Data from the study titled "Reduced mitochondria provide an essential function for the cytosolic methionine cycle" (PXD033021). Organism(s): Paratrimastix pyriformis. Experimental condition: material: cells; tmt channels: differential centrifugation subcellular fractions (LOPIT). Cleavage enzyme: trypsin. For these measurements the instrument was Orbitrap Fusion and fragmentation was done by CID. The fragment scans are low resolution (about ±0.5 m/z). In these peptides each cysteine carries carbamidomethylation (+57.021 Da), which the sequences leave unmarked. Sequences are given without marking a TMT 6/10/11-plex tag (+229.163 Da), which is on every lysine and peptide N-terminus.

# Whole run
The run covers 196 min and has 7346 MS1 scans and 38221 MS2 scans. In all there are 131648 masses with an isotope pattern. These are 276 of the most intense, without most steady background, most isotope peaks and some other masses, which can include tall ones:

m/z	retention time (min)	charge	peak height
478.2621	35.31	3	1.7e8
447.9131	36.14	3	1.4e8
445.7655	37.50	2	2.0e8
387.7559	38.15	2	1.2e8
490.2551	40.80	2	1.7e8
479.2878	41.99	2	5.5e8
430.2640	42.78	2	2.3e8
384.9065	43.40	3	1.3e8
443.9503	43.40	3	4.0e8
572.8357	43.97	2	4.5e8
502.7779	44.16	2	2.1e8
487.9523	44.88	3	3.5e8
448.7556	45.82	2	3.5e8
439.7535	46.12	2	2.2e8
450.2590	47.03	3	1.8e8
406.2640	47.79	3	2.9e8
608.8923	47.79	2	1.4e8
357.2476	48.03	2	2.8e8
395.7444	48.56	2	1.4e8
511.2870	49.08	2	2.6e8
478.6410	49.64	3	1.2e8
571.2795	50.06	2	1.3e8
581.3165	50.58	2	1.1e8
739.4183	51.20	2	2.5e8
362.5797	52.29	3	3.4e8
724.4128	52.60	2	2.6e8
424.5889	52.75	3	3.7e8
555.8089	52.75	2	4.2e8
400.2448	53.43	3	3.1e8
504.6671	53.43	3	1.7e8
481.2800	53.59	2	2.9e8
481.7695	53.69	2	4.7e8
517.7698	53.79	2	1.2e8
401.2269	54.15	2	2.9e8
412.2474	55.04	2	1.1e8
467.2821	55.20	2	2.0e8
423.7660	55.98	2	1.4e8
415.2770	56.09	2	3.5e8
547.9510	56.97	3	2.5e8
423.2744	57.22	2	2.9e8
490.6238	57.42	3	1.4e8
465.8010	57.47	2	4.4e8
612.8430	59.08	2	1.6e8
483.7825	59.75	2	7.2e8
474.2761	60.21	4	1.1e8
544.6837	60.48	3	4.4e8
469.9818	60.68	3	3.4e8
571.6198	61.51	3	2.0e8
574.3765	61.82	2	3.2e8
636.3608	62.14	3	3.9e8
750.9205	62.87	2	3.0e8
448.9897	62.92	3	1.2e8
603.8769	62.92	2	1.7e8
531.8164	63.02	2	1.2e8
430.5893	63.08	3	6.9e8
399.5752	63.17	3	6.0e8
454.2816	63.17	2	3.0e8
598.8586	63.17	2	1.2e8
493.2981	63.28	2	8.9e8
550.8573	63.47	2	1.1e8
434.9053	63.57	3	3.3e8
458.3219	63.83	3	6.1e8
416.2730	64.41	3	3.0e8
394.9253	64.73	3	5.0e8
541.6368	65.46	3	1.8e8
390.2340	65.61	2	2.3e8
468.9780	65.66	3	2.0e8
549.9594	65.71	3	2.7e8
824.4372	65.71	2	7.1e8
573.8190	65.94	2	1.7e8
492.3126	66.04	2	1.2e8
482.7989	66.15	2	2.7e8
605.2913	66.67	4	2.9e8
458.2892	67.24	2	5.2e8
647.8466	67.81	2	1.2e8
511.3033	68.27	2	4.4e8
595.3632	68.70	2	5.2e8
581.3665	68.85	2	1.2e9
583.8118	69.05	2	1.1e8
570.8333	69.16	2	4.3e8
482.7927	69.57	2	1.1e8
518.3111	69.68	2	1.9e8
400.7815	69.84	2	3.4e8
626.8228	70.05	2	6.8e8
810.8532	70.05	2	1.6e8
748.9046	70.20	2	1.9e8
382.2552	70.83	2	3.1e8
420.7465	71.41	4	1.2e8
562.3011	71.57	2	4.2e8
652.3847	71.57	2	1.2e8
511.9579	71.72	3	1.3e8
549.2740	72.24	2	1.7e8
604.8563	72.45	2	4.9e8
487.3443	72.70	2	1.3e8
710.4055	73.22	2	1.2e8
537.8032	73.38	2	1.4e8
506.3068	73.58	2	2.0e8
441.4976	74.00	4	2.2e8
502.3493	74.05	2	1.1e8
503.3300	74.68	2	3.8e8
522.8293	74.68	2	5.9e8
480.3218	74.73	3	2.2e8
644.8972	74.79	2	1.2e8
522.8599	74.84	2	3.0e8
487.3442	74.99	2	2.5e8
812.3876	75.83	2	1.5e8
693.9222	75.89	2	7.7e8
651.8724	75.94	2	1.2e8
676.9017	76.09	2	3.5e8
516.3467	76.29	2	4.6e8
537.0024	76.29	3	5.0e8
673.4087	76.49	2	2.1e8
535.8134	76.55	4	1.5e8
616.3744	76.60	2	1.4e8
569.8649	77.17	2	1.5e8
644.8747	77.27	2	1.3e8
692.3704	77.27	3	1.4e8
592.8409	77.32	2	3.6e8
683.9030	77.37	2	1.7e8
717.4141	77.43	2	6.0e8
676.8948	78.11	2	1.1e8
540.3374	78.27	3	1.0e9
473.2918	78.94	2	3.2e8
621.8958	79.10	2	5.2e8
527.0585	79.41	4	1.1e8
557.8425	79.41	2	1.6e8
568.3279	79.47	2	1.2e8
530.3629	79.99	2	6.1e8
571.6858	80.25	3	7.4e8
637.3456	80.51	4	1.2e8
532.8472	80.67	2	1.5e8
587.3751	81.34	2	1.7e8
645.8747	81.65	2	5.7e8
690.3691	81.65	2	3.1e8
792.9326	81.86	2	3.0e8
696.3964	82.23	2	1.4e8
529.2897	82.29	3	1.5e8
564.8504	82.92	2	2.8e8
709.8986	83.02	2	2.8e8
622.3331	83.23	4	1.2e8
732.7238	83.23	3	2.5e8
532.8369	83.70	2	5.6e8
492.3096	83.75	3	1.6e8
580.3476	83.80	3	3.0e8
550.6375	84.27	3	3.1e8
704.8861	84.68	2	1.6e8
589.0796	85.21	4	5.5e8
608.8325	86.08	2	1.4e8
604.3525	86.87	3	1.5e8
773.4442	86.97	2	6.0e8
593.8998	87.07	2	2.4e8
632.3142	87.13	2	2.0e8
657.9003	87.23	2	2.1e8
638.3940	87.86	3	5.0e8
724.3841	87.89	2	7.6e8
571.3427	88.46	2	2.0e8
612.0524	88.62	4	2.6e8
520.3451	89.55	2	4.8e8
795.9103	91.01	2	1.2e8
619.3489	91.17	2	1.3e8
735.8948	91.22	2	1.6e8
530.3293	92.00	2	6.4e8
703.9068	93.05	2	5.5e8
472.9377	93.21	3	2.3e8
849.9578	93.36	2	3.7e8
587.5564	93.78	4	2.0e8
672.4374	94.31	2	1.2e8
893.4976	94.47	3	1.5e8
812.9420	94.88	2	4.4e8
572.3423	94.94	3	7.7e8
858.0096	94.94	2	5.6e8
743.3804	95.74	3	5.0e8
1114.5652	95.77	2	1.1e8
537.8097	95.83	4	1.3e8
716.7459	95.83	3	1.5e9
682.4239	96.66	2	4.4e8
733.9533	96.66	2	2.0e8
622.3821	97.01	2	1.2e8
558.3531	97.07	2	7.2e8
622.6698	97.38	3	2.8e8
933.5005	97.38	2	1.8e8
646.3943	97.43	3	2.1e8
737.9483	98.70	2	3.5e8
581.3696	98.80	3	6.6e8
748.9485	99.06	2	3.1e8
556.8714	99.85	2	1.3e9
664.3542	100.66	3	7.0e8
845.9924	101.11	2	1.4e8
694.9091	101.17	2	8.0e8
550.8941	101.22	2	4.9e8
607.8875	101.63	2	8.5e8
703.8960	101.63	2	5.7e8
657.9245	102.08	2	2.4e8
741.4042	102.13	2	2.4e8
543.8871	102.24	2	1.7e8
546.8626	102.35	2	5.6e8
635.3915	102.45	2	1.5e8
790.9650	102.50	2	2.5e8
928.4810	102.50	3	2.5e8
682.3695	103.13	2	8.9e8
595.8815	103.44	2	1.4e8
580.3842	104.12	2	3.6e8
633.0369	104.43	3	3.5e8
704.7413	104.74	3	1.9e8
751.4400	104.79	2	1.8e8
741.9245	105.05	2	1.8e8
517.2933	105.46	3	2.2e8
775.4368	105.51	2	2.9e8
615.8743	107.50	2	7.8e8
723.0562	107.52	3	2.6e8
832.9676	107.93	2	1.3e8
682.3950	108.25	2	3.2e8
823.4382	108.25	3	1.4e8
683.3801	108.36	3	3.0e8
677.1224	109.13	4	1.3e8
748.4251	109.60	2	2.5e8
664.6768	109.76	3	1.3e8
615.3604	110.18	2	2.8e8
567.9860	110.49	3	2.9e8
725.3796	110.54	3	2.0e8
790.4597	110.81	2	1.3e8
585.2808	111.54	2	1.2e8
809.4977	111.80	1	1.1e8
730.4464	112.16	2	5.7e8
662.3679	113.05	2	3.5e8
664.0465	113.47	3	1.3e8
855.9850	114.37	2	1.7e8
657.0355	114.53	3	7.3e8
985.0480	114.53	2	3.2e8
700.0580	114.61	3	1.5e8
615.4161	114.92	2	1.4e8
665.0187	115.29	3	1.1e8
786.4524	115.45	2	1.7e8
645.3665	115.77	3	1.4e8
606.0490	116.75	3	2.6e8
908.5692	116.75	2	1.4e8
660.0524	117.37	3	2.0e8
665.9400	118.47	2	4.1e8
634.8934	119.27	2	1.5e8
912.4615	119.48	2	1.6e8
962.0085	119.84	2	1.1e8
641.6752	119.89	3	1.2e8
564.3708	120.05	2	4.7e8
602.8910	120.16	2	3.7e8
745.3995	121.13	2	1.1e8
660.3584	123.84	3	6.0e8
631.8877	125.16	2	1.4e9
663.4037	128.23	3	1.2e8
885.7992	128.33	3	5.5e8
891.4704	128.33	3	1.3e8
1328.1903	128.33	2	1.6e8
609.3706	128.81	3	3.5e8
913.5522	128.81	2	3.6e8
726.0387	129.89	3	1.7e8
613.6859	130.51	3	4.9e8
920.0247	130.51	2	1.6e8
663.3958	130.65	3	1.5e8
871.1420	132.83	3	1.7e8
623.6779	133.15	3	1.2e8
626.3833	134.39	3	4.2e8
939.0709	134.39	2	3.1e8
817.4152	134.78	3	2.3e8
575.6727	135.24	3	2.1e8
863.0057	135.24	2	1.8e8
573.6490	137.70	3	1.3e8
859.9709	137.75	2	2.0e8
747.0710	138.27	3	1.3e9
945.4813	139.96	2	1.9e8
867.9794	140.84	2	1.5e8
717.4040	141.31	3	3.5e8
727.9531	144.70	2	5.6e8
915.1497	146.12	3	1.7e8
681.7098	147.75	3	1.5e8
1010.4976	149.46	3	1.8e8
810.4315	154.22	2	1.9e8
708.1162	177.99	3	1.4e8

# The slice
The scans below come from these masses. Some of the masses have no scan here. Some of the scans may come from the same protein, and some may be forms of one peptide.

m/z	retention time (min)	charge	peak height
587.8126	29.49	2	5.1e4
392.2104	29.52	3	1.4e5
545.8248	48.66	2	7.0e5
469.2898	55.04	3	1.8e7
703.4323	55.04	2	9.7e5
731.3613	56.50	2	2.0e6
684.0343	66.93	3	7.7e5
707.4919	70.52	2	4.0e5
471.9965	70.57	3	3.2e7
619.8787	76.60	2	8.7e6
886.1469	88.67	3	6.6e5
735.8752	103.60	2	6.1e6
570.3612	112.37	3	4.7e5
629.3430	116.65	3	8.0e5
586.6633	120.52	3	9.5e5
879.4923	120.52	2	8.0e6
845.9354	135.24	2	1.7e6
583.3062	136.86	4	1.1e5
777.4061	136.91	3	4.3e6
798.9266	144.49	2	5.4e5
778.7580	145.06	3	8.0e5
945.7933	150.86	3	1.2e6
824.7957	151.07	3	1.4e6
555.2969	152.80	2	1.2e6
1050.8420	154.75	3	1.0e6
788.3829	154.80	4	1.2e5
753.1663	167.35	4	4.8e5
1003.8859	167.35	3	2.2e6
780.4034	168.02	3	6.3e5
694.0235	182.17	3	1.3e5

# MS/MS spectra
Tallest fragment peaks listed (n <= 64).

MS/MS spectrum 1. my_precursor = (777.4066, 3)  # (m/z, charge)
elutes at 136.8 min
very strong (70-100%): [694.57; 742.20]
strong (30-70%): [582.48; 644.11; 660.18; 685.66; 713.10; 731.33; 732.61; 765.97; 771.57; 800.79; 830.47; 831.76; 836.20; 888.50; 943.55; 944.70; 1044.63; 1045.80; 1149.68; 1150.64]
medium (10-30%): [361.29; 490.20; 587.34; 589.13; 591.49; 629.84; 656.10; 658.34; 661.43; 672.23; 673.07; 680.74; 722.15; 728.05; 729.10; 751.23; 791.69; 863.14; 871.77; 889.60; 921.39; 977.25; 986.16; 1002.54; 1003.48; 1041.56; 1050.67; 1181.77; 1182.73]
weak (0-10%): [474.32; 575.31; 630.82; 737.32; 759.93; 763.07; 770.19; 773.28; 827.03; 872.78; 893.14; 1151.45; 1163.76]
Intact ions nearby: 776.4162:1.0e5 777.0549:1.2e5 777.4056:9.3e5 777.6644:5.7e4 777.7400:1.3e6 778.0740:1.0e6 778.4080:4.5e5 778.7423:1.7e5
Peak annotations:
  490.20 y4
  731.33 y7 +AAV
  830.47 y8 +V
  943.55 y9 +I
  1044.63 y10 +T
  1181.77 y11 +H
  591.49 y11++
  722.15 y13++ +NF
  474.32 b2 +MI
  587.34 b3 +L
  658.34 b4 +A
  888.50 b6 +DD
  1002.54 b7 +N
  1149.68 b8 +F
  575.31 b8++
  644.11 b9++ +H
  694.57 b10++ +T
  751.23 b11++ +I
  800.79 b12++ +V
  836.20 b13++ +A
  871.77 b14++ +A
  921.39 b15++ +V
  791.69 b12-H2O++
  827.03 b13-H2O++
  361.29 b1 or y3
  771.57 parent-H2O+++
  889.60 b6 13C
  944.70 y9 13C
  1003.48 b7 13C
  1045.80 y10 13C
  1150.64 b8 13C
Potential peptides:
- MILADDNFHTIVAAVEEGR (confidence 99%)
From: Ion-transporting P-type ATPase (PAPYR_1106, A0ABQ8UTK7)

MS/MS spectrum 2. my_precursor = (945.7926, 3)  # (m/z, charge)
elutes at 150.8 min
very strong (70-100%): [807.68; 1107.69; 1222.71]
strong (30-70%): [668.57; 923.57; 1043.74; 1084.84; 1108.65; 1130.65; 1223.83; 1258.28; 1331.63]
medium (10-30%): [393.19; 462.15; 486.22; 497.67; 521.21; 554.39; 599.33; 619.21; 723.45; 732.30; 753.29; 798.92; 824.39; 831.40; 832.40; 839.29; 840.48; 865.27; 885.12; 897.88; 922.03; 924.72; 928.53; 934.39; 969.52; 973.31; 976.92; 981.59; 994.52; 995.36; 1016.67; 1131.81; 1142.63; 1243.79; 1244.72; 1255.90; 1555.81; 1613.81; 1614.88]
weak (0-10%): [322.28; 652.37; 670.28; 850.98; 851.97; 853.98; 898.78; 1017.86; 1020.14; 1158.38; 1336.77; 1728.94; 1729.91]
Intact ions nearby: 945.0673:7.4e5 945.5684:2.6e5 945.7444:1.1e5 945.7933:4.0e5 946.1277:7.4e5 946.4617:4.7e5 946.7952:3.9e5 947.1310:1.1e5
Peak annotations:
  322.28 y2 +FR
  393.19 y3 +A
  521.21 y4 +Q
  668.57 y5 +F
  831.40 y6 +Y
  1016.67 y8 +AN
  1130.65 y9 +N
  1243.79 y10 +L
  1613.81 y14
  807.68 y14++
  1728.94 y15 +D
  865.27 y15++
  753.29 b4
  824.39 b5 +A
  923.57 b6 +V
  994.52 b7 +A
  1107.69 b8 +I
  1222.71 b9 +D
  1084.84 b18++
  1158.38 b19++ +F
  928.53 y7-NH3
  723.45 b12-H2O++
  924.72 b6 13C
  995.36 b7 13C
  1017.86 y8 13C
  1108.65 b8 13C
  1131.81 y9 13C
  1223.83 b9 13C
  1244.72 y10 13C
  1729.91 y15 13C
Potential peptides:
- NMDYAVAIDPSGELNANYFQAFR (confidence 99%)
From: Thiol-disulfide oxidoreductase ResA (PAPYR_5178, A0ABQ8UI44)

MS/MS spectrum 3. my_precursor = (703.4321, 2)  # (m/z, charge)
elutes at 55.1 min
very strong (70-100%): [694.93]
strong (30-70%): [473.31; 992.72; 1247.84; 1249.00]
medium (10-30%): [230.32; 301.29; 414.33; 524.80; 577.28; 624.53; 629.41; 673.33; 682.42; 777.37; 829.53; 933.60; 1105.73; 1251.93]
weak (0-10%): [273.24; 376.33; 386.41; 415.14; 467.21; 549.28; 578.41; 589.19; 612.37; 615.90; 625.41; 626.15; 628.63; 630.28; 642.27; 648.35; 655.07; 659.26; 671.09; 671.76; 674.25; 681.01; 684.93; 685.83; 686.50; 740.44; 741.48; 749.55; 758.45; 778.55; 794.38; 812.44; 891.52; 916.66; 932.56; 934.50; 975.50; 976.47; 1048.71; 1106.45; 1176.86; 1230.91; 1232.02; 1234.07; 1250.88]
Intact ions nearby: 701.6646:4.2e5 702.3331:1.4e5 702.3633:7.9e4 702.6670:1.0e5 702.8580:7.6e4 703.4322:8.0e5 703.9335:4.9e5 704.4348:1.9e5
Peak annotations:
  376.33 y1 +K
  473.31 y2 +P
  629.41 y3 +R
  758.45 y4 +E
  829.53 y5 +A
  992.72 y6 +Y
  1105.73 y7 +L
  301.29 b1 +A
  414.33 b2 +L
  577.28 b3 +Y
  648.35 b4 +A
  777.37 b5 +E
  933.60 b6 +R
  612.37 y3-NH3
  740.44 y4-H2O
  741.48 y4-NH3
  812.44 y5-NH3
  975.50 y6-NH3
  916.66 b6-NH3
  273.24 a1
  386.41 a2
  549.28 a3
  415.14 b2 13C
  578.41 b3 13C
  778.55 b5 13C
  934.50 b6 13C
  976.47 y6-NH3 13C
Potential peptides:
- ALYAERPK (confidence 99%)
From: BOS complex subunit TMEM147 (PAPYR_3786, A0ABQ8UTJ4)

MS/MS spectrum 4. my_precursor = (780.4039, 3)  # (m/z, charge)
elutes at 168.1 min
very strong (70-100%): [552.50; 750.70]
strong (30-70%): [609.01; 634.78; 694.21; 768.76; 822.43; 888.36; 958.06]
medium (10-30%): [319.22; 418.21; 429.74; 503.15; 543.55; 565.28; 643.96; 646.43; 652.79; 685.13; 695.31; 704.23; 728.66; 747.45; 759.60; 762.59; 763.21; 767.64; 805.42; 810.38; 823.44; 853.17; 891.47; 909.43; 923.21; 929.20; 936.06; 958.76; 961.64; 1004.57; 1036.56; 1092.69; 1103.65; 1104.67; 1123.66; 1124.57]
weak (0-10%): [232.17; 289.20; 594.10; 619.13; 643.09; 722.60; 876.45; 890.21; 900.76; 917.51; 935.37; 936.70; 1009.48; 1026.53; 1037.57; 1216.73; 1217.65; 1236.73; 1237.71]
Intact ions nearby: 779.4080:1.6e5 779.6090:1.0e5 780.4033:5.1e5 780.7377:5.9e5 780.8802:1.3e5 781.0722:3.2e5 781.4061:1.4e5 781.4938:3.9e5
Peak annotations:
  289.20 y2 +NR
  418.21 y3 +E
  565.28 y4 +F
  694.21 y5 +E
  822.43 y6 +Q
  935.37 y7 +L
  1036.56 y8 +T
  1123.66 y9 +S
  1236.73 y10 +L
  619.13 y10++
  646.43 b4
  747.45 b5 +T
  876.45 b6 +E
  1004.57 b7 +Q
  1103.65 b8 +V
  552.50 b8++
  1216.73 b9 +L
  609.01 b9++
  759.60 b12++ +STL
  888.36 b14++ +QE
  961.64 b15++ +F
  805.42 y6-NH3
  917.51 y7-H2O
  750.70 b12-H2O++
  695.31 y5 13C
  1037.57 y8 13C
  1104.67 b8 13C
  1124.57 y9 13C
  1237.71 y10 13C
Potential peptides:
- SDTLTEQVLSTLQEFENR (confidence 99%)
From: Cathepsin L2 (PAPYR_2255, A0ABQ8URS4)

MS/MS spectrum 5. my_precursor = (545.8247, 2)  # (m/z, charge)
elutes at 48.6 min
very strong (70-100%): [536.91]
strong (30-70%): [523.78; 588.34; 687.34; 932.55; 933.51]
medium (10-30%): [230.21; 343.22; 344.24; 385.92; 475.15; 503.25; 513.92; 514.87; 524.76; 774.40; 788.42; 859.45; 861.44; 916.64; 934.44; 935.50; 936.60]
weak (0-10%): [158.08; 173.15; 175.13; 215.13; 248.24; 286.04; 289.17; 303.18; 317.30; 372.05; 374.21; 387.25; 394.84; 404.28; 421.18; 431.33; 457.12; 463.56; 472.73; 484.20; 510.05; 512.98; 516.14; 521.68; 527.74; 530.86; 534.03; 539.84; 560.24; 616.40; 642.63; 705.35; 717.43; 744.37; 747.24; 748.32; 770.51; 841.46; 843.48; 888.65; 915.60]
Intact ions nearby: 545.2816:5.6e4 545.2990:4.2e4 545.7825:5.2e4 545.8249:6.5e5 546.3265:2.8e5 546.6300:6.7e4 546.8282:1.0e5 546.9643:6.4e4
Peak annotations:
  175.13 y1 +R
  303.18 y3 +AG
  404.28 y4 +T
  503.25 y5 +V
  616.40 y6 +I
  717.43 y7 +T
  774.40 y8 +G
  317.30 b1 +S
  374.21 b2 +G
  475.15 b3 +T
  588.34 b4 +I
  687.34 b5 +V
  788.42 b6 +T
  859.45 b7 +A
  158.08 y1-NH3
  215.13 y2-NH3
  286.04 y3-NH3
  457.12 b3-H2O
  770.51 b6-H2O
  841.46 b7-H2O
  289.17 a1
  536.91 parent-H2O++
Potential peptides:
- SGTIVTAGR (confidence 99%)
From: Ion-transporting P-type ATPase (PAPYR_1106, A0ABQ8UTK7)

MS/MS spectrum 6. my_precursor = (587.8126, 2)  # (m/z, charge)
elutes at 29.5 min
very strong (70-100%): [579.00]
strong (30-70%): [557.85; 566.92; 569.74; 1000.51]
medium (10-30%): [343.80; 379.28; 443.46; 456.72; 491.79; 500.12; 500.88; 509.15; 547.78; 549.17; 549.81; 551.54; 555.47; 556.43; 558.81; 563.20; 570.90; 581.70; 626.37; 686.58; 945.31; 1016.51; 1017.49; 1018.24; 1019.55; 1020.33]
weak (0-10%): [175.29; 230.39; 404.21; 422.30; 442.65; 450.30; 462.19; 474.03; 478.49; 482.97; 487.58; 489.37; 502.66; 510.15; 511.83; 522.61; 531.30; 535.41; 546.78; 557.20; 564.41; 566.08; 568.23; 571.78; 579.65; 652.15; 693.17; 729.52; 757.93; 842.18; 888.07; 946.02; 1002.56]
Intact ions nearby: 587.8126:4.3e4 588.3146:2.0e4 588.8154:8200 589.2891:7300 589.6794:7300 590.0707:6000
Peak annotations:
  175.29 y1 +R
  489.37 y4 +AQD
  626.37 y5 +H
  450.30 b2 +GY
  549.17 b3 +V
  686.58 b4 +H
  343.80 b4++
  379.28 b5++ +A
  443.46 b6++ +Q
  1000.51 b7 +D
  500.88 b7++
  531.30 b3-H2O
  422.30 a2
  729.52 a5
  579.00 parent-H2O++
Potential peptides:
- GYVHAQDR (confidence 98%)
From: Penicillin acylase 2 (PAPYR_10525, A0ABQ8UCX8)

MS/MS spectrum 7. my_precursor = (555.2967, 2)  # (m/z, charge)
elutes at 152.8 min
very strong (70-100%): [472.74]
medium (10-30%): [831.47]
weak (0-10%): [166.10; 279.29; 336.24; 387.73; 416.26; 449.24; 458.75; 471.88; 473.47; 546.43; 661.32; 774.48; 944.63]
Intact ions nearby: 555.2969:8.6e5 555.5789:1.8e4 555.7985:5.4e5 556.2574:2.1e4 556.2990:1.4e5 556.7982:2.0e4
Peak annotations:
  166.10 y1 +F
  279.29 y2 +L
  336.24 y3 +G
  449.24 y4 +L
  661.32 b4
  774.48 b5 +L
  831.47 b6 +G
  944.63 b7 +L
  546.43 parent-H2O++
Potential peptides:
- GCDVLGLF (confidence 99%)
From: BOS complex subunit TMEM147 (PAPYR_3786, A0ABQ8UTJ4)

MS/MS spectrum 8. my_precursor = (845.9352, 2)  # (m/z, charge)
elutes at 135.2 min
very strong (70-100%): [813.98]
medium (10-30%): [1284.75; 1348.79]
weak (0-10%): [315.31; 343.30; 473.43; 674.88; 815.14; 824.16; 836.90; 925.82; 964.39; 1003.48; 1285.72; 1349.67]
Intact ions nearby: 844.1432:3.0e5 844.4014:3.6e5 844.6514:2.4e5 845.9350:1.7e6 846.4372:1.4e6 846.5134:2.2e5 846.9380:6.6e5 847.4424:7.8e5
Peak annotations:
  1003.48 y8
  1348.79 y11 +PTM(ox)
  343.30 b1 +I
  315.31 a1
  836.90 parent-H2O++
  1349.67 y11 13C
Potential peptides:
- IPTM(ox)GWAFGFYR (confidence 90%)
From: BOS complex subunit TMEM147 (PAPYR_3786, A0ABQ8UTJ4)

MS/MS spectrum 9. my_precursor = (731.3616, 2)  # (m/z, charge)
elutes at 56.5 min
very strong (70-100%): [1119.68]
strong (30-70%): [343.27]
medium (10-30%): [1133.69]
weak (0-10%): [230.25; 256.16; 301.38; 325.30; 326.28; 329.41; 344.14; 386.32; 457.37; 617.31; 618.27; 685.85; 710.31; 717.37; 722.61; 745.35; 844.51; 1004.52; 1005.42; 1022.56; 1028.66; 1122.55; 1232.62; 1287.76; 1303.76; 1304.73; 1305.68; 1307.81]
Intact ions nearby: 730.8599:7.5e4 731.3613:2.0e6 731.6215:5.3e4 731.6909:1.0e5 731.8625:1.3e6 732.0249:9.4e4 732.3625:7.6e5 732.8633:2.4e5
Peak annotations:
  343.27 y3 +PAR
  1005.42 y8
  1133.69 y10 +GA
  329.41 b1 +V
  386.32 b2 +G
  457.37 b3 +A
  745.35 b5 +CQ
  844.51 b6 +V
  1004.52 b7 +C
  1119.68 b8 +D
  325.30 y3-H2O
  326.28 y3-NH3
  301.38 a1
  722.61 parent-H2O++
Potential peptides:
- VGACQVCDPAR (confidence 99%)
From: Uncharacterized protein (PAPYR_7666, A0ABQ8UCC8)

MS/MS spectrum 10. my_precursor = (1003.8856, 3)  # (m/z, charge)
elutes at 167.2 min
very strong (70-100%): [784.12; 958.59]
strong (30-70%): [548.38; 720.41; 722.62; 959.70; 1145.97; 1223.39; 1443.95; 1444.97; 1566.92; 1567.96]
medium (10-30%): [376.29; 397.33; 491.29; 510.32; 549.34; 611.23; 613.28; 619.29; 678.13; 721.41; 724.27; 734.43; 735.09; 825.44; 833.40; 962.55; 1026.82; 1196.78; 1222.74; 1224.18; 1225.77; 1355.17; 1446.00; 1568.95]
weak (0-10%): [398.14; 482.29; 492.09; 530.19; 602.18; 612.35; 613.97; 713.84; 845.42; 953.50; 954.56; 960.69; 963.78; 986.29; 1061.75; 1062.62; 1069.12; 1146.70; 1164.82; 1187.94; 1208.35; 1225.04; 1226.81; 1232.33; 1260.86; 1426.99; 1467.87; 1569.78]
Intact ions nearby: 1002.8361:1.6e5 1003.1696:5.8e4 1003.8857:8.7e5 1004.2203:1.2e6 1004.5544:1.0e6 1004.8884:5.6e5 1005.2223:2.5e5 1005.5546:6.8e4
Peak annotations:
  376.29 y1 +K
  491.29 y2 +D
  548.38 y3 +G
  619.29 y4 +A
  720.41 y5 +T
  833.40 y6 +I
  962.55 y7 +E
  1061.75 y8 +V
  1443.95 y12
  722.62 y12++
  1026.82 y18++
  845.42 b6
  958.59 b7 +I
  1225.77 b10 +PAV
  678.13 b11++ +E
  1467.87 b12 +L
  734.43 b12++
  1566.92 b13 +V
  784.12 b13++
  1145.97 b20++
  1222.74 b22-H2O++
  492.09 y2 13C
  549.34 y3 13C
  721.41 y5 13C
  959.70 b7 13C
  1062.62 y8 13C
  1226.81 b10 13C
  1444.97 y12 13C
  1567.96 b13 13C
Potential peptides:
- DGSLQDIPAVELVPGDIVEITAGDK (confidence 99%)
From: Ion-transporting P-type ATPase (PAPYR_1106, A0ABQ8UTK7)

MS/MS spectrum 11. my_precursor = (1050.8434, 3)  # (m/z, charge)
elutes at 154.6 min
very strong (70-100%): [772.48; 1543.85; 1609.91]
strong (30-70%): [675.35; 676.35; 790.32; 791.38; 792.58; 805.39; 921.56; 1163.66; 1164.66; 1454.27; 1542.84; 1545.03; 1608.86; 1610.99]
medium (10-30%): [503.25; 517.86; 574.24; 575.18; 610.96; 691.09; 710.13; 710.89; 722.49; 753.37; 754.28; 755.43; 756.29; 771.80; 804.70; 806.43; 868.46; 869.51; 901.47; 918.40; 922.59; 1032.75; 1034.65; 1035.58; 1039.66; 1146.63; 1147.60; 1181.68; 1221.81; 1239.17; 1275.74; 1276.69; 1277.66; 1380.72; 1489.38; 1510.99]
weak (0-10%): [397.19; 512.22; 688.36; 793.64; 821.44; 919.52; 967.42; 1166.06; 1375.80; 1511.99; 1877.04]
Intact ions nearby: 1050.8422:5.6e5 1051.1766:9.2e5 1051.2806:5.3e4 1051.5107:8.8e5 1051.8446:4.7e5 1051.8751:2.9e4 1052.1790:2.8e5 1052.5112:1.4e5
Peak annotations:
  675.35 y6
  790.32 y7 +D
  918.40 y8 +Q
  1146.63 y10 +DL
  1275.74 y11 +E
  1542.84 y14 +PAV
  771.80 y14++
  821.44 y15++ +V
  503.25 b2 +CL
  921.56 b6
  1034.65 b7 +L
  517.86 b7++
  1163.66 b8 +E
  610.96 b9++ +G
  1380.72 b10 +C
  691.09 b10++
  755.43 b11++ +E
  1608.86 b12 +V
  901.47 y8-NH3
  919.52 y8 13C
  922.59 b6 13C
  1035.58 b7 13C
Potential peptides:
- CLAFAELEGCEVPAVEDLQDPANFAR (confidence 99%)
From: Ion-transporting P-type ATPase (PAPYR_1106, A0ABQ8UTK7)

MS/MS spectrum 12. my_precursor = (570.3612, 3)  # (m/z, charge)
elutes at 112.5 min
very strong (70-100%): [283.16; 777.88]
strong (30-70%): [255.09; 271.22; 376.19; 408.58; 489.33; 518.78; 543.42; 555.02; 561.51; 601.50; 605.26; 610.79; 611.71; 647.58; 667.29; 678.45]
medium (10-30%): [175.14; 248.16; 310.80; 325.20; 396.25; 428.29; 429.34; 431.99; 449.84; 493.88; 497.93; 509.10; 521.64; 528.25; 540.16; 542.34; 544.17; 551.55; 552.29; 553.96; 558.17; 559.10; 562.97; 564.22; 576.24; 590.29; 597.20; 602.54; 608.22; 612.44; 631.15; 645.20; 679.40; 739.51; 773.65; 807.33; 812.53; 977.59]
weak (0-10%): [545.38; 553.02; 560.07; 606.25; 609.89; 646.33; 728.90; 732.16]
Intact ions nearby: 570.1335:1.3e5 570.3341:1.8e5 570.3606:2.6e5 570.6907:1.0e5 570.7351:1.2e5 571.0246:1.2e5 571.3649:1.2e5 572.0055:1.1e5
Peak annotations: nothing assigned
Potential peptides: no peptide assigned

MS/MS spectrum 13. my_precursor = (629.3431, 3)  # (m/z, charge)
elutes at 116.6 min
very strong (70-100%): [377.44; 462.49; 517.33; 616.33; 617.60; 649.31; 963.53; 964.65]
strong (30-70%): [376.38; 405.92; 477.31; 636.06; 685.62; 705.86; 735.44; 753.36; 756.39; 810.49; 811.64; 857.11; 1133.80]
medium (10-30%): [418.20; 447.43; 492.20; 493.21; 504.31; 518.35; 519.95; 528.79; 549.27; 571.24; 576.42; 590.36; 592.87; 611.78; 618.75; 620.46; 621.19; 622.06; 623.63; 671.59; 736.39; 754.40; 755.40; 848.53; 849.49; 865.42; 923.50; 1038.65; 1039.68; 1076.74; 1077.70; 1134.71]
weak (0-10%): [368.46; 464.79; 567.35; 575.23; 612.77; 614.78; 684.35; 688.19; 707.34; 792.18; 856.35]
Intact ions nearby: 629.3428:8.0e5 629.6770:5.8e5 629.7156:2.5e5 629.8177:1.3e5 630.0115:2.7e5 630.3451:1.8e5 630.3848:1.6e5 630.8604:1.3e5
Peak annotations:
  418.20 y3 +NER
  517.33 y4 +V
  616.33 y5 +V
  753.36 y6 +H
  377.44 y6++
  810.49 y7 +G
  405.92 y7++
  923.50 y8 +I
  462.49 y8++
  1038.65 y9 +D
  519.95 y9++
  576.42 y10++ +I
  549.27 b3 +YVG
  735.44 b4 +W
  848.53 b5 +I
  963.53 b6 +D
  1076.74 b7 +I
  1133.80 b8 +G
  636.06 b9++ +H
  685.62 b10++ +V
  792.18 b12++ +VN
  567.35 b8++ or y10-H2O++
  623.63 parent-H2O+++
  518.35 y4 13C
  754.40 y6 13C
  849.49 b5 13C
  1039.68 y9 13C
  1134.71 b8 13C
Potential peptides:
- YVGWIDIGHVVNER (confidence 99%)
From: Exportin-T (PAPYR_693, A0ABQ8UU86)

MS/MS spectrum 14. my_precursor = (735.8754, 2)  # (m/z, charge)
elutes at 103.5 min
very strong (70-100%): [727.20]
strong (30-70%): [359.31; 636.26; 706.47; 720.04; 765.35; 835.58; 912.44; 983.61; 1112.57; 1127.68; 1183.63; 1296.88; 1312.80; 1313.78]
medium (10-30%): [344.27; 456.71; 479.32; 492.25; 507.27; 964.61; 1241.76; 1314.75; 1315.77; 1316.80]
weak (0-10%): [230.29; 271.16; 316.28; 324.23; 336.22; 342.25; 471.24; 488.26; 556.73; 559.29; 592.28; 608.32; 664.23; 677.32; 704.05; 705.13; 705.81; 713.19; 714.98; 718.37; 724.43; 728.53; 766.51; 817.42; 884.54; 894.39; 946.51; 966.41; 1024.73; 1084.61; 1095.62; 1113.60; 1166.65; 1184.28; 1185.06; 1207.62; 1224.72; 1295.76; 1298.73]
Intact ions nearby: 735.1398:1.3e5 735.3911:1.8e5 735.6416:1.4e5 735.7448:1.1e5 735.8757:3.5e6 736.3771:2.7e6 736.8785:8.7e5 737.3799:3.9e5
Peak annotations:
  359.31 y3 +ALR
  488.26 y4 +E
  559.29 y5 +A
  706.47 y6 +F
  835.58 y7 +E
  964.61 y8 +E
  1127.68 y9 +Y
  344.27 b1 +N
  507.27 b2 +Y
  636.26 b3 +E
  765.35 b4 +E
  912.44 b5 +F
  983.61 b6 +A
  1112.57 b7 +E
  1183.63 b8 +A
  1296.88 b9 +L
  342.25 y3-NH3
  471.24 y4-NH3
  817.42 y7-H2O
  946.51 y8-H2O
  894.39 b5-H2O
  966.41 b6-NH3
  1095.62 b7-NH3
  1166.65 b8-NH3
  316.28 a1
  479.32 a2
  608.32 a3
  884.54 a5
  1084.61 a7
  727.20 parent-H2O++
  766.51 b4 13C
  1113.60 b7 13C
Potential peptides:
- NYEEFAEALR (confidence 99%)
From: Penicillin acylase 2 (PAPYR_10525, A0ABQ8UCX8)

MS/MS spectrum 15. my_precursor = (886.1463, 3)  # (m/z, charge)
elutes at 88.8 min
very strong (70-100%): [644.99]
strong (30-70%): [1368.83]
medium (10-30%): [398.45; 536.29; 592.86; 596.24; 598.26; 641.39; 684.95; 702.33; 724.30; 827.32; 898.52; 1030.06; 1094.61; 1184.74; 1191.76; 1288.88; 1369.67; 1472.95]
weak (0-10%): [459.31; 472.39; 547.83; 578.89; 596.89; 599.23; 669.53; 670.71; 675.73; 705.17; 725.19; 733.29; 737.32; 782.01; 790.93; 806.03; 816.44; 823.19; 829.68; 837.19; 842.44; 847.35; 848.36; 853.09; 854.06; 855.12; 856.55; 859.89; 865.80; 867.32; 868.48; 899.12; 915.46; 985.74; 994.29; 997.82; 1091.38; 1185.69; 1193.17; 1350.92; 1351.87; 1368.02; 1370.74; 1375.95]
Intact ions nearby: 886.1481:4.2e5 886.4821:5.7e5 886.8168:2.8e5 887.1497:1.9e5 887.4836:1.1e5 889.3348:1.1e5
Peak annotations:
  598.26 y6
  669.53 y7 +A
  827.32 y9 +SA
  898.52 y10 +A
  1094.61 y12 +PV
  547.83 y12++
  1191.76 y13 +P
  596.24 y13++
  1288.88 y14 +P
  644.99 y14++
  1375.95 y15 +S
  1472.95 y16 +P
  472.39 b6++
  536.29 b7++ +Q
  1184.74 b8 +L
  592.86 b8++
  641.39 b9++ +P
  1368.83 b10 +S
  684.95 b10++
  733.29 b11++ +P
  782.01 b12++ +P
  1030.06 b18++
  1193.17 b22++
  599.23 y6 13C
  1185.69 b8 13C
  1369.67 b10 13C
Potential peptides:
- LREGEEQLPSPPPVASAAPASAPR (confidence 99%)
From: RNA-binding motif protein (PAPYR_2334, A0ABQ8UWZ7)

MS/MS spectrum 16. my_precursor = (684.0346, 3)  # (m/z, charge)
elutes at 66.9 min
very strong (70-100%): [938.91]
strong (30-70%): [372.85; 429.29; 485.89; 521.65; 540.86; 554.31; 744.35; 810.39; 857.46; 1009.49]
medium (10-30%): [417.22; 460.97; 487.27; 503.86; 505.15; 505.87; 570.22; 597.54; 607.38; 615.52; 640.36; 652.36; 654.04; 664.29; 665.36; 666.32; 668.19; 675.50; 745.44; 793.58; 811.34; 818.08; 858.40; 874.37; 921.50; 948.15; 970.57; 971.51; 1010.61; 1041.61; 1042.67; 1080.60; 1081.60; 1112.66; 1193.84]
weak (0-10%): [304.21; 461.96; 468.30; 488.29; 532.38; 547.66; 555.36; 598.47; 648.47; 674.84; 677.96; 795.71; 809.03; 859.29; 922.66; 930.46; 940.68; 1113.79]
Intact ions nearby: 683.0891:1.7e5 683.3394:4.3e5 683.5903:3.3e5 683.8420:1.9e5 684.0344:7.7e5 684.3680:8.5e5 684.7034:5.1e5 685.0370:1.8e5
Peak annotations:
  304.21 y2 +ER
  417.22 y3 +L
  554.31 y4 +H
  810.39 y6 +QQ
  1009.49 y8 +AQ
  505.15 y8++
  1080.60 y9 +A
  540.86 y9++
  597.54 y10++ +L
  654.04 y11++ +L
  487.27 b2 +EQ
  744.35 b4 +QE
  372.85 b4++
  857.46 b5 +L
  429.29 b5++
  970.57 b6 +L
  485.89 b6++
  1041.61 b7 +A
  521.65 b7++
  1112.66 b8 +A
  938.91 b14++
  665.36 y5-NH3
  921.50 y7-NH3
  555.36 y4 13C
  745.44 b4 13C
  811.34 y6 13C
  858.40 b5 13C
  922.66 y7-NH3 13C
  1010.61 y8 13C
  1042.67 b7 13C
  1113.79 b8 13C
Potential peptides:
- EQQELLAAQQQHLER (confidence 99%)
From: Pumilio 12 (PAPYR_2913, A0ABQ8UND5)

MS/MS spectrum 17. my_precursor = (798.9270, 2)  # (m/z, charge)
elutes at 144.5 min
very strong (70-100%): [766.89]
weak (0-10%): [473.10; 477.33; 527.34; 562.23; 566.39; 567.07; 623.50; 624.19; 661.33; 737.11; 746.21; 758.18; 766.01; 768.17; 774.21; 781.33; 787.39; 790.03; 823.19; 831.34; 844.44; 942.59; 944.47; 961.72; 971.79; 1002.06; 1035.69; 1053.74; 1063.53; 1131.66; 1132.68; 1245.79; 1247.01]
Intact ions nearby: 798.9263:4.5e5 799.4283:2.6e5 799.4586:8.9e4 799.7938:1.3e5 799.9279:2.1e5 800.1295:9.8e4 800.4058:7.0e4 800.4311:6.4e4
Peak annotations:
  766.89 y6
  1035.69 y9 +VLG
  562.23 b3 +GCD
  790.03 parent-H2O++
Potential peptides:
- GCDVLGLFM(ox)ALR (confidence 90%)
From: BOS complex subunit TMEM147 (PAPYR_3786, A0ABQ8UTJ4)

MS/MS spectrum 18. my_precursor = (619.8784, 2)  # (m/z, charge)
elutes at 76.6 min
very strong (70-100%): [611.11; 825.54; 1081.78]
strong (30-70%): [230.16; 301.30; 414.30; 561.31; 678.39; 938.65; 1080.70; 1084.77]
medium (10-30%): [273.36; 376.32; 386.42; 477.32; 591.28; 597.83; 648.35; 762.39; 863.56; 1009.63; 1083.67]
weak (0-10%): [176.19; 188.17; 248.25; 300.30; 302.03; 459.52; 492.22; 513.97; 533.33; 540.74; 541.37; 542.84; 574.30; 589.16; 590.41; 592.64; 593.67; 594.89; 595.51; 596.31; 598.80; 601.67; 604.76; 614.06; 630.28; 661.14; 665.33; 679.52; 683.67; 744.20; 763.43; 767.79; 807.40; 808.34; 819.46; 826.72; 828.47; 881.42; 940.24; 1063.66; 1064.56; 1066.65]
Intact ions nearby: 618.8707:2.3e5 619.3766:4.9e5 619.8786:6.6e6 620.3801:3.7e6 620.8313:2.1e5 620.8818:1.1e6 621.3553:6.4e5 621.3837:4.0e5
Peak annotations:
  376.32 y1 +K
  477.32 y2 +T
  591.28 y3 +N
  678.39 y4 +S
  825.54 y5 +F
  938.65 y6 +I
  301.30 b1 +A
  414.30 b2 +I
  561.31 b3 +F
  648.35 b4 +S
  762.39 b5 +N
  863.56 b6 +T
  574.30 y3-NH3
  807.40 y5-H2O
  630.28 b4-H2O
  273.36 a1
  386.42 a2
  533.33 a3
  611.11 parent-H2O++
  679.52 y4 13C
  763.43 b5 13C
  808.34 y5-H2O 13C
  826.72 y5 13C
Potential peptides:
- AIFSNTK (confidence 99%)
From: Ion-transporting P-type ATPase (PAPYR_1106, A0ABQ8UTK7)

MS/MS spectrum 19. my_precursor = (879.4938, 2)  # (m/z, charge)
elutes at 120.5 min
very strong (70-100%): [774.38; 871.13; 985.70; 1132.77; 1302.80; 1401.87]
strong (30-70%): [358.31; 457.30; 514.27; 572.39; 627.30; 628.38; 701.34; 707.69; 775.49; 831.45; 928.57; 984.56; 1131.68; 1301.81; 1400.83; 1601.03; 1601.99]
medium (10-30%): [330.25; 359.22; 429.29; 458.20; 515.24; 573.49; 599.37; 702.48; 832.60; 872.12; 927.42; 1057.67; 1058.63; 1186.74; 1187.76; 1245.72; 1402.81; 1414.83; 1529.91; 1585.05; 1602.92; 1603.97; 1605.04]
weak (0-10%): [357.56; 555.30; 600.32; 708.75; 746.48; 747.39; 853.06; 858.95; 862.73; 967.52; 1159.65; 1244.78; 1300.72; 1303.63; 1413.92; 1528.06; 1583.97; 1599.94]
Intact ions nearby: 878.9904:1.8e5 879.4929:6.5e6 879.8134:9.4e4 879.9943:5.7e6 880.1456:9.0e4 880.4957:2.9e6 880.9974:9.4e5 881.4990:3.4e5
Peak annotations:
  572.39 y5
  701.34 y6 +E
  927.42 y8 +PE
  984.56 y9 +G
  1131.68 y10 +F
  1244.78 y11 +L
  1301.81 y12 +G
  1400.83 y13 +V
  358.31 b1 +Q
  457.30 b2 +V
  514.27 b3 +G
  627.30 b4 +L
  774.38 b5 +F
  831.45 b6 +G
  928.57 b7 +P
  1057.67 b8 +E
  1186.74 b9 +E
  1300.72 b10 +N
  1413.92 b11 +L
  1583.97 b13 +IG
  555.30 y5-NH3
  967.52 y9-NH3
  330.25 a1
  429.29 a2
  599.37 a4
  746.48 a5
  359.22 b1 13C
  515.24 b3 13C
  573.49 y5 13C
  628.38 b4 13C
  702.48 y6 13C
  775.49 b5 13C
Potential peptides:
- QVGLFGPEENLIGR (confidence 99%)
From: Ion-transporting P-type ATPase (PAPYR_1106, A0ABQ8UTK7)

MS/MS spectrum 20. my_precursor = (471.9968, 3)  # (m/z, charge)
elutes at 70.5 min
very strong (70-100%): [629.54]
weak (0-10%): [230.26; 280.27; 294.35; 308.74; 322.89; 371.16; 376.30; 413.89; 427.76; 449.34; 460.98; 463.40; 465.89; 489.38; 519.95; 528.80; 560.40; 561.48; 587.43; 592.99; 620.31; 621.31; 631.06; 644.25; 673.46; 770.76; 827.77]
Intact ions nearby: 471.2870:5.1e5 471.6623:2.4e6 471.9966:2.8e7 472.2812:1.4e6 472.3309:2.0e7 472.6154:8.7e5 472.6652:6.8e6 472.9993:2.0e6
Peak annotations:
  376.30 y1 +K
  489.38 y2 +L
  560.40 y3 +A
  673.46 y4 +I
  413.89 y6++ +GP
  587.43 b1 +K
  294.35 b1++
  322.89 b2++ +G
  427.76 b4++ +PI
  463.40 b5++ +A
  519.95 b6++ +L
  561.48 y3 13C
Potential peptides:
- KGPIALK (confidence 99%)
From: Thiol-disulfide oxidoreductase ResA (PAPYR_5178, A0ABQ8UI44)

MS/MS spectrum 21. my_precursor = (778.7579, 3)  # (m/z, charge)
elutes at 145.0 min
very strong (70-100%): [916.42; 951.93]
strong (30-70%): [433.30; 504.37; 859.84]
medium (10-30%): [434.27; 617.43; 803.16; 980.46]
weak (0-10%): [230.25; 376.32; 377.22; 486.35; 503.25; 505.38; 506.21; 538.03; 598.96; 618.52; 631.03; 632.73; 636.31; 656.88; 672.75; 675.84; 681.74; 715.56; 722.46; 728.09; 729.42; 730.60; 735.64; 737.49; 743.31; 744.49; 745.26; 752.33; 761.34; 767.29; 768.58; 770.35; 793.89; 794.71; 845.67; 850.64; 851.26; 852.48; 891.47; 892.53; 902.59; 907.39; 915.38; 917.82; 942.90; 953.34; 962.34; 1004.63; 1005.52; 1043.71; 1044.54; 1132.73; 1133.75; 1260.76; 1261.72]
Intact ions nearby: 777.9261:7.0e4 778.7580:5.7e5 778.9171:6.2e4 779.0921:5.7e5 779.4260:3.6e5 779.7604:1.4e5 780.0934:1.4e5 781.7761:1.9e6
Peak annotations:
  376.32 y1 +K
  433.30 y2 +G
  504.37 y3 +A
  617.43 y4 +I
  730.60 y5 +L
  845.67 y6 +D
  538.03 y8++ +TQ
  891.47 b5
  1004.63 b6 +L
  1132.73 b7 +Q
  1260.76 b8 +Q
  803.16 b11++ +TQD
  859.84 b12++ +L
  916.42 b13++ +I
  951.93 b14++ +A
  980.46 b15++ +G
  486.35 y3-H2O
  793.89 b11-H2O++
  850.64 b12-H2O++
  377.22 y1 13C
  434.27 y2 13C
  505.38 y3 13C
  618.52 y4 13C
  892.53 b5 13C
  1005.52 b6 13C
  1133.75 b7 13C
Potential peptides:
- MYGFYLQQTQDLIAGK (confidence 99%)
From: CubicO group peptidase (PAPYR_524, A0ABQ8UTU1)

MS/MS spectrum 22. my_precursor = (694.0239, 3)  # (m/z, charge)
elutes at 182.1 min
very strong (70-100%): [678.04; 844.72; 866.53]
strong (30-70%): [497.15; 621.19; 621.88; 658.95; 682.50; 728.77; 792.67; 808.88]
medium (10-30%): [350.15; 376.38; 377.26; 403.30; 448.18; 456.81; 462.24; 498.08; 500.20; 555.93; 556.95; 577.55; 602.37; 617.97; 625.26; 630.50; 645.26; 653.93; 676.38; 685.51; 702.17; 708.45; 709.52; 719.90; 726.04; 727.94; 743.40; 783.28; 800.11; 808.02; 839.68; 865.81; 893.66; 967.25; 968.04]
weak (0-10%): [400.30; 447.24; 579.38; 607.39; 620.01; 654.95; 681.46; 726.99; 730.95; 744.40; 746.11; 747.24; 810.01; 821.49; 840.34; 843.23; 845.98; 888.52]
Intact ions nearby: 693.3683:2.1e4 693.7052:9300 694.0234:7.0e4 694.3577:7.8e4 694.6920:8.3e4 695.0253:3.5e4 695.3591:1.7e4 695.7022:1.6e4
Peak annotations:
  350.15 y3 +N(deam)SE
  497.15 y4 +F
  625.26 y5 +Q
  726.04 y6 +T
  702.17 b4
  621.19 b9++
  678.04 b10++ +I
  728.77 b11++ +T
  792.67 b12++ +Q
  865.81 b13++ +F
  967.25 b15++ +N(deam)S
  498.08 y4 13C
  726.99 y6 13C
Potential peptides:
- TELEPLSELITQFN(deam)SE (confidence 80%)
From: Maintenance of ploidy protein mob1 (PAPYR_6537, A0ABQ8UF37), if the peptide is right

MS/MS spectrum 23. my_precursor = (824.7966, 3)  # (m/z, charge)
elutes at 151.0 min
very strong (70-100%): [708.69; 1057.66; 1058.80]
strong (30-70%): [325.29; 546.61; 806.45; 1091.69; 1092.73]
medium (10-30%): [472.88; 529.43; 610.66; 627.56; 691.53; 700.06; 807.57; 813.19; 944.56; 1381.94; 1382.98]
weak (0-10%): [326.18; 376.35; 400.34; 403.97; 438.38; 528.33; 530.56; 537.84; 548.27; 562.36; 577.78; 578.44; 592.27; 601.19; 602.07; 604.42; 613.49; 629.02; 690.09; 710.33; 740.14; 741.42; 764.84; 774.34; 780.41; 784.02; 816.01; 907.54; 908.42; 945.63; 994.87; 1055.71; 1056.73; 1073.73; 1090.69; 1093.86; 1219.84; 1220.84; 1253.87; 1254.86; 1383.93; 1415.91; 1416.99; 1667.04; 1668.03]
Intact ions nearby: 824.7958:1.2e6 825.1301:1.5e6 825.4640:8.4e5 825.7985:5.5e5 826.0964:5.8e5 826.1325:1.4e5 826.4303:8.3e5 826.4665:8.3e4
Peak annotations:
  376.35 y1 +K
  562.36 y2 +W
  806.45 y4 +PF
  403.97 y4++
  907.54 y5 +T
  1091.69 y7 +PS
  546.61 y7++
  1219.84 y8 +Q
  610.66 y8++
  1415.91 y10 +PV
  708.69 y10++
  400.34 b2 +GI
  604.42 b4 +FG
  944.56 b7 +PNE
  472.88 b7++
  1057.66 b8 +L
  1253.87 b10 +PV
  627.56 b10++
  1381.94 b11 +Q
  740.14 b12++ +P
  1667.04 b14 +ST
  1073.73 y7-H2O
  529.43 b3-H2O or b8++
  691.53 b11++ or y3-H2O
  807.57 y4 13C
  908.42 y5 13C
  945.63 b7 13C
  1058.80 b8 13C
  1092.73 y7 13C
  1220.84 y8 13C
  1254.86 b10 13C
  1382.98 b11 13C
  1416.99 y10 13C
  1668.03 b14 13C
Potential peptides:
- GIFGPNELPVQPSTPFWK (confidence 99%)
From: Ion-transporting P-type ATPase (PAPYR_1106, A0ABQ8UTK7)

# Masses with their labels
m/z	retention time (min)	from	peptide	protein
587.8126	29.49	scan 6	GYVHAQDR	Penicillin acylase 2 (A0ABQ8UCX8)
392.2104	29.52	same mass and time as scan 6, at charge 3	GYVHAQDR	Penicillin acylase 2 (A0ABQ8UCX8)
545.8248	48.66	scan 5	SGTIVTAGR	Ion-transporting P-type ATPase (A0ABQ8UTK7)
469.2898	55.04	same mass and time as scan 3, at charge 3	ALYAERPK	BOS complex subunit TMEM147 (A0ABQ8UTJ4)
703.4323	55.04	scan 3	ALYAERPK	BOS complex subunit TMEM147 (A0ABQ8UTJ4)
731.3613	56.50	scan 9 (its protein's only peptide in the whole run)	VGACQVCDPAR	Uncharacterized protein (A0ABQ8UCC8) (rests on one peptide)
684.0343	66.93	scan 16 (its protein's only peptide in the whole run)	EQQELLAAQQQHLER	Pumilio 12 (A0ABQ8UND5) (rests on one peptide)
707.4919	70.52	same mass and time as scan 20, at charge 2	KGPIALK	Thiol-disulfide oxidoreductase ResA (A0ABQ8UI44)
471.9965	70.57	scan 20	KGPIALK	Thiol-disulfide oxidoreductase ResA (A0ABQ8UI44)
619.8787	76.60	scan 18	AIFSNTK	Ion-transporting P-type ATPase (A0ABQ8UTK7)
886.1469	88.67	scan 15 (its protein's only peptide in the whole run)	LREGEEQLPSPPPVASAAPASAPR	RNA-binding motif protein (A0ABQ8UWZ7) (rests on one peptide)
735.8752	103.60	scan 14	NYEEFAEALR	Penicillin acylase 2 (A0ABQ8UCX8)
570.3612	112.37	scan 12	not assigned	-
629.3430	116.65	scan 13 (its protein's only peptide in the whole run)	YVGWIDIGHVVNER	Exportin-T (A0ABQ8UU86) (rests on one peptide)
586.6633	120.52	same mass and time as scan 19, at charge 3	QVGLFGPEENLIGR	Ion-transporting P-type ATPase (A0ABQ8UTK7)
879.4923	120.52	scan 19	QVGLFGPEENLIGR	Ion-transporting P-type ATPase (A0ABQ8UTK7)
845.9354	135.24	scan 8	IPTM(ox)GWAFGFYR	BOS complex subunit TMEM147 (A0ABQ8UTJ4)
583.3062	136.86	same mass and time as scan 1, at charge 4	MILADDNFHTIVAAVEEGR	Ion-transporting P-type ATPase (A0ABQ8UTK7)
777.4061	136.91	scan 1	MILADDNFHTIVAAVEEGR	Ion-transporting P-type ATPase (A0ABQ8UTK7)
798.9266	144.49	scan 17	GCDVLGLFM(ox)ALR	BOS complex subunit TMEM147 (A0ABQ8UTJ4)
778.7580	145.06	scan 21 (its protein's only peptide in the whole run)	MYGFYLQQTQDLIAGK	CubicO group peptidase (A0ABQ8UTU1) (rests on one peptide)
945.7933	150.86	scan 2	NMDYAVAIDPSGELNANYFQAFR	Thiol-disulfide oxidoreductase ResA (A0ABQ8UI44)
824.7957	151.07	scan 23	GIFGPNELPVQPSTPFWK	Ion-transporting P-type ATPase (A0ABQ8UTK7)
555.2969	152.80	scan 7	GCDVLGLF	BOS complex subunit TMEM147 (A0ABQ8UTJ4)
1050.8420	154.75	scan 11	CLAFAELEGCEVPAVEDLQDPANFAR	Ion-transporting P-type ATPase (A0ABQ8UTK7)
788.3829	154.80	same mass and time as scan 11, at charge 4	CLAFAELEGCEVPAVEDLQDPANFAR	Ion-transporting P-type ATPase (A0ABQ8UTK7)
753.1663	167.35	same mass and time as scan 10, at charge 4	DGSLQDIPAVELVPGDIVEITAGDK	Ion-transporting P-type ATPase (A0ABQ8UTK7)
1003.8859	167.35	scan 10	DGSLQDIPAVELVPGDIVEITAGDK	Ion-transporting P-type ATPase (A0ABQ8UTK7)
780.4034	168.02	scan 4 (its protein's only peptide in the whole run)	SDTLTEQVLSTLQEFENR	Cathepsin L2 (A0ABQ8URS4) (rests on one peptide)
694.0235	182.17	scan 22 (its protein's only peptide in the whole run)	TELEPLSELITQFN(deam)SE (uncertain)	Maintenance of ploidy protein mob1 (A0ABQ8UF37), if the peptide is right (rests on one peptide)

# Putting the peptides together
- Scans 1, 5, 10, 11, 18, 19 and 23: 7 peptides of Ion-transporting P-type ATPase (PAPYR_1106, A0ABQ8UTK7). These scans cover residues 21-38, 138-162, 213-221, 585-610, 736-749 and 832-857 of its 1098 residues.
- Scans 2 and 20: 2 peptides of Thiol-disulfide oxidoreductase ResA (PAPYR_5178, A0ABQ8UI44). These scans cover residues 23-29 and 86-108 of its 147 residues.
- Scans 3, 7, 8 and 17: 4 peptides of BOS complex subunit TMEM147 (PAPYR_3786, A0ABQ8UTJ4). These scans cover residues 76-87, 97-108 and 213-220 of its 221 residues.
- Scans 6 and 14: 2 peptides of Penicillin acylase 2 (PAPYR_10525, A0ABQ8UCX8). These scans cover residues 59-66 and 727-736 of its 1042 residues.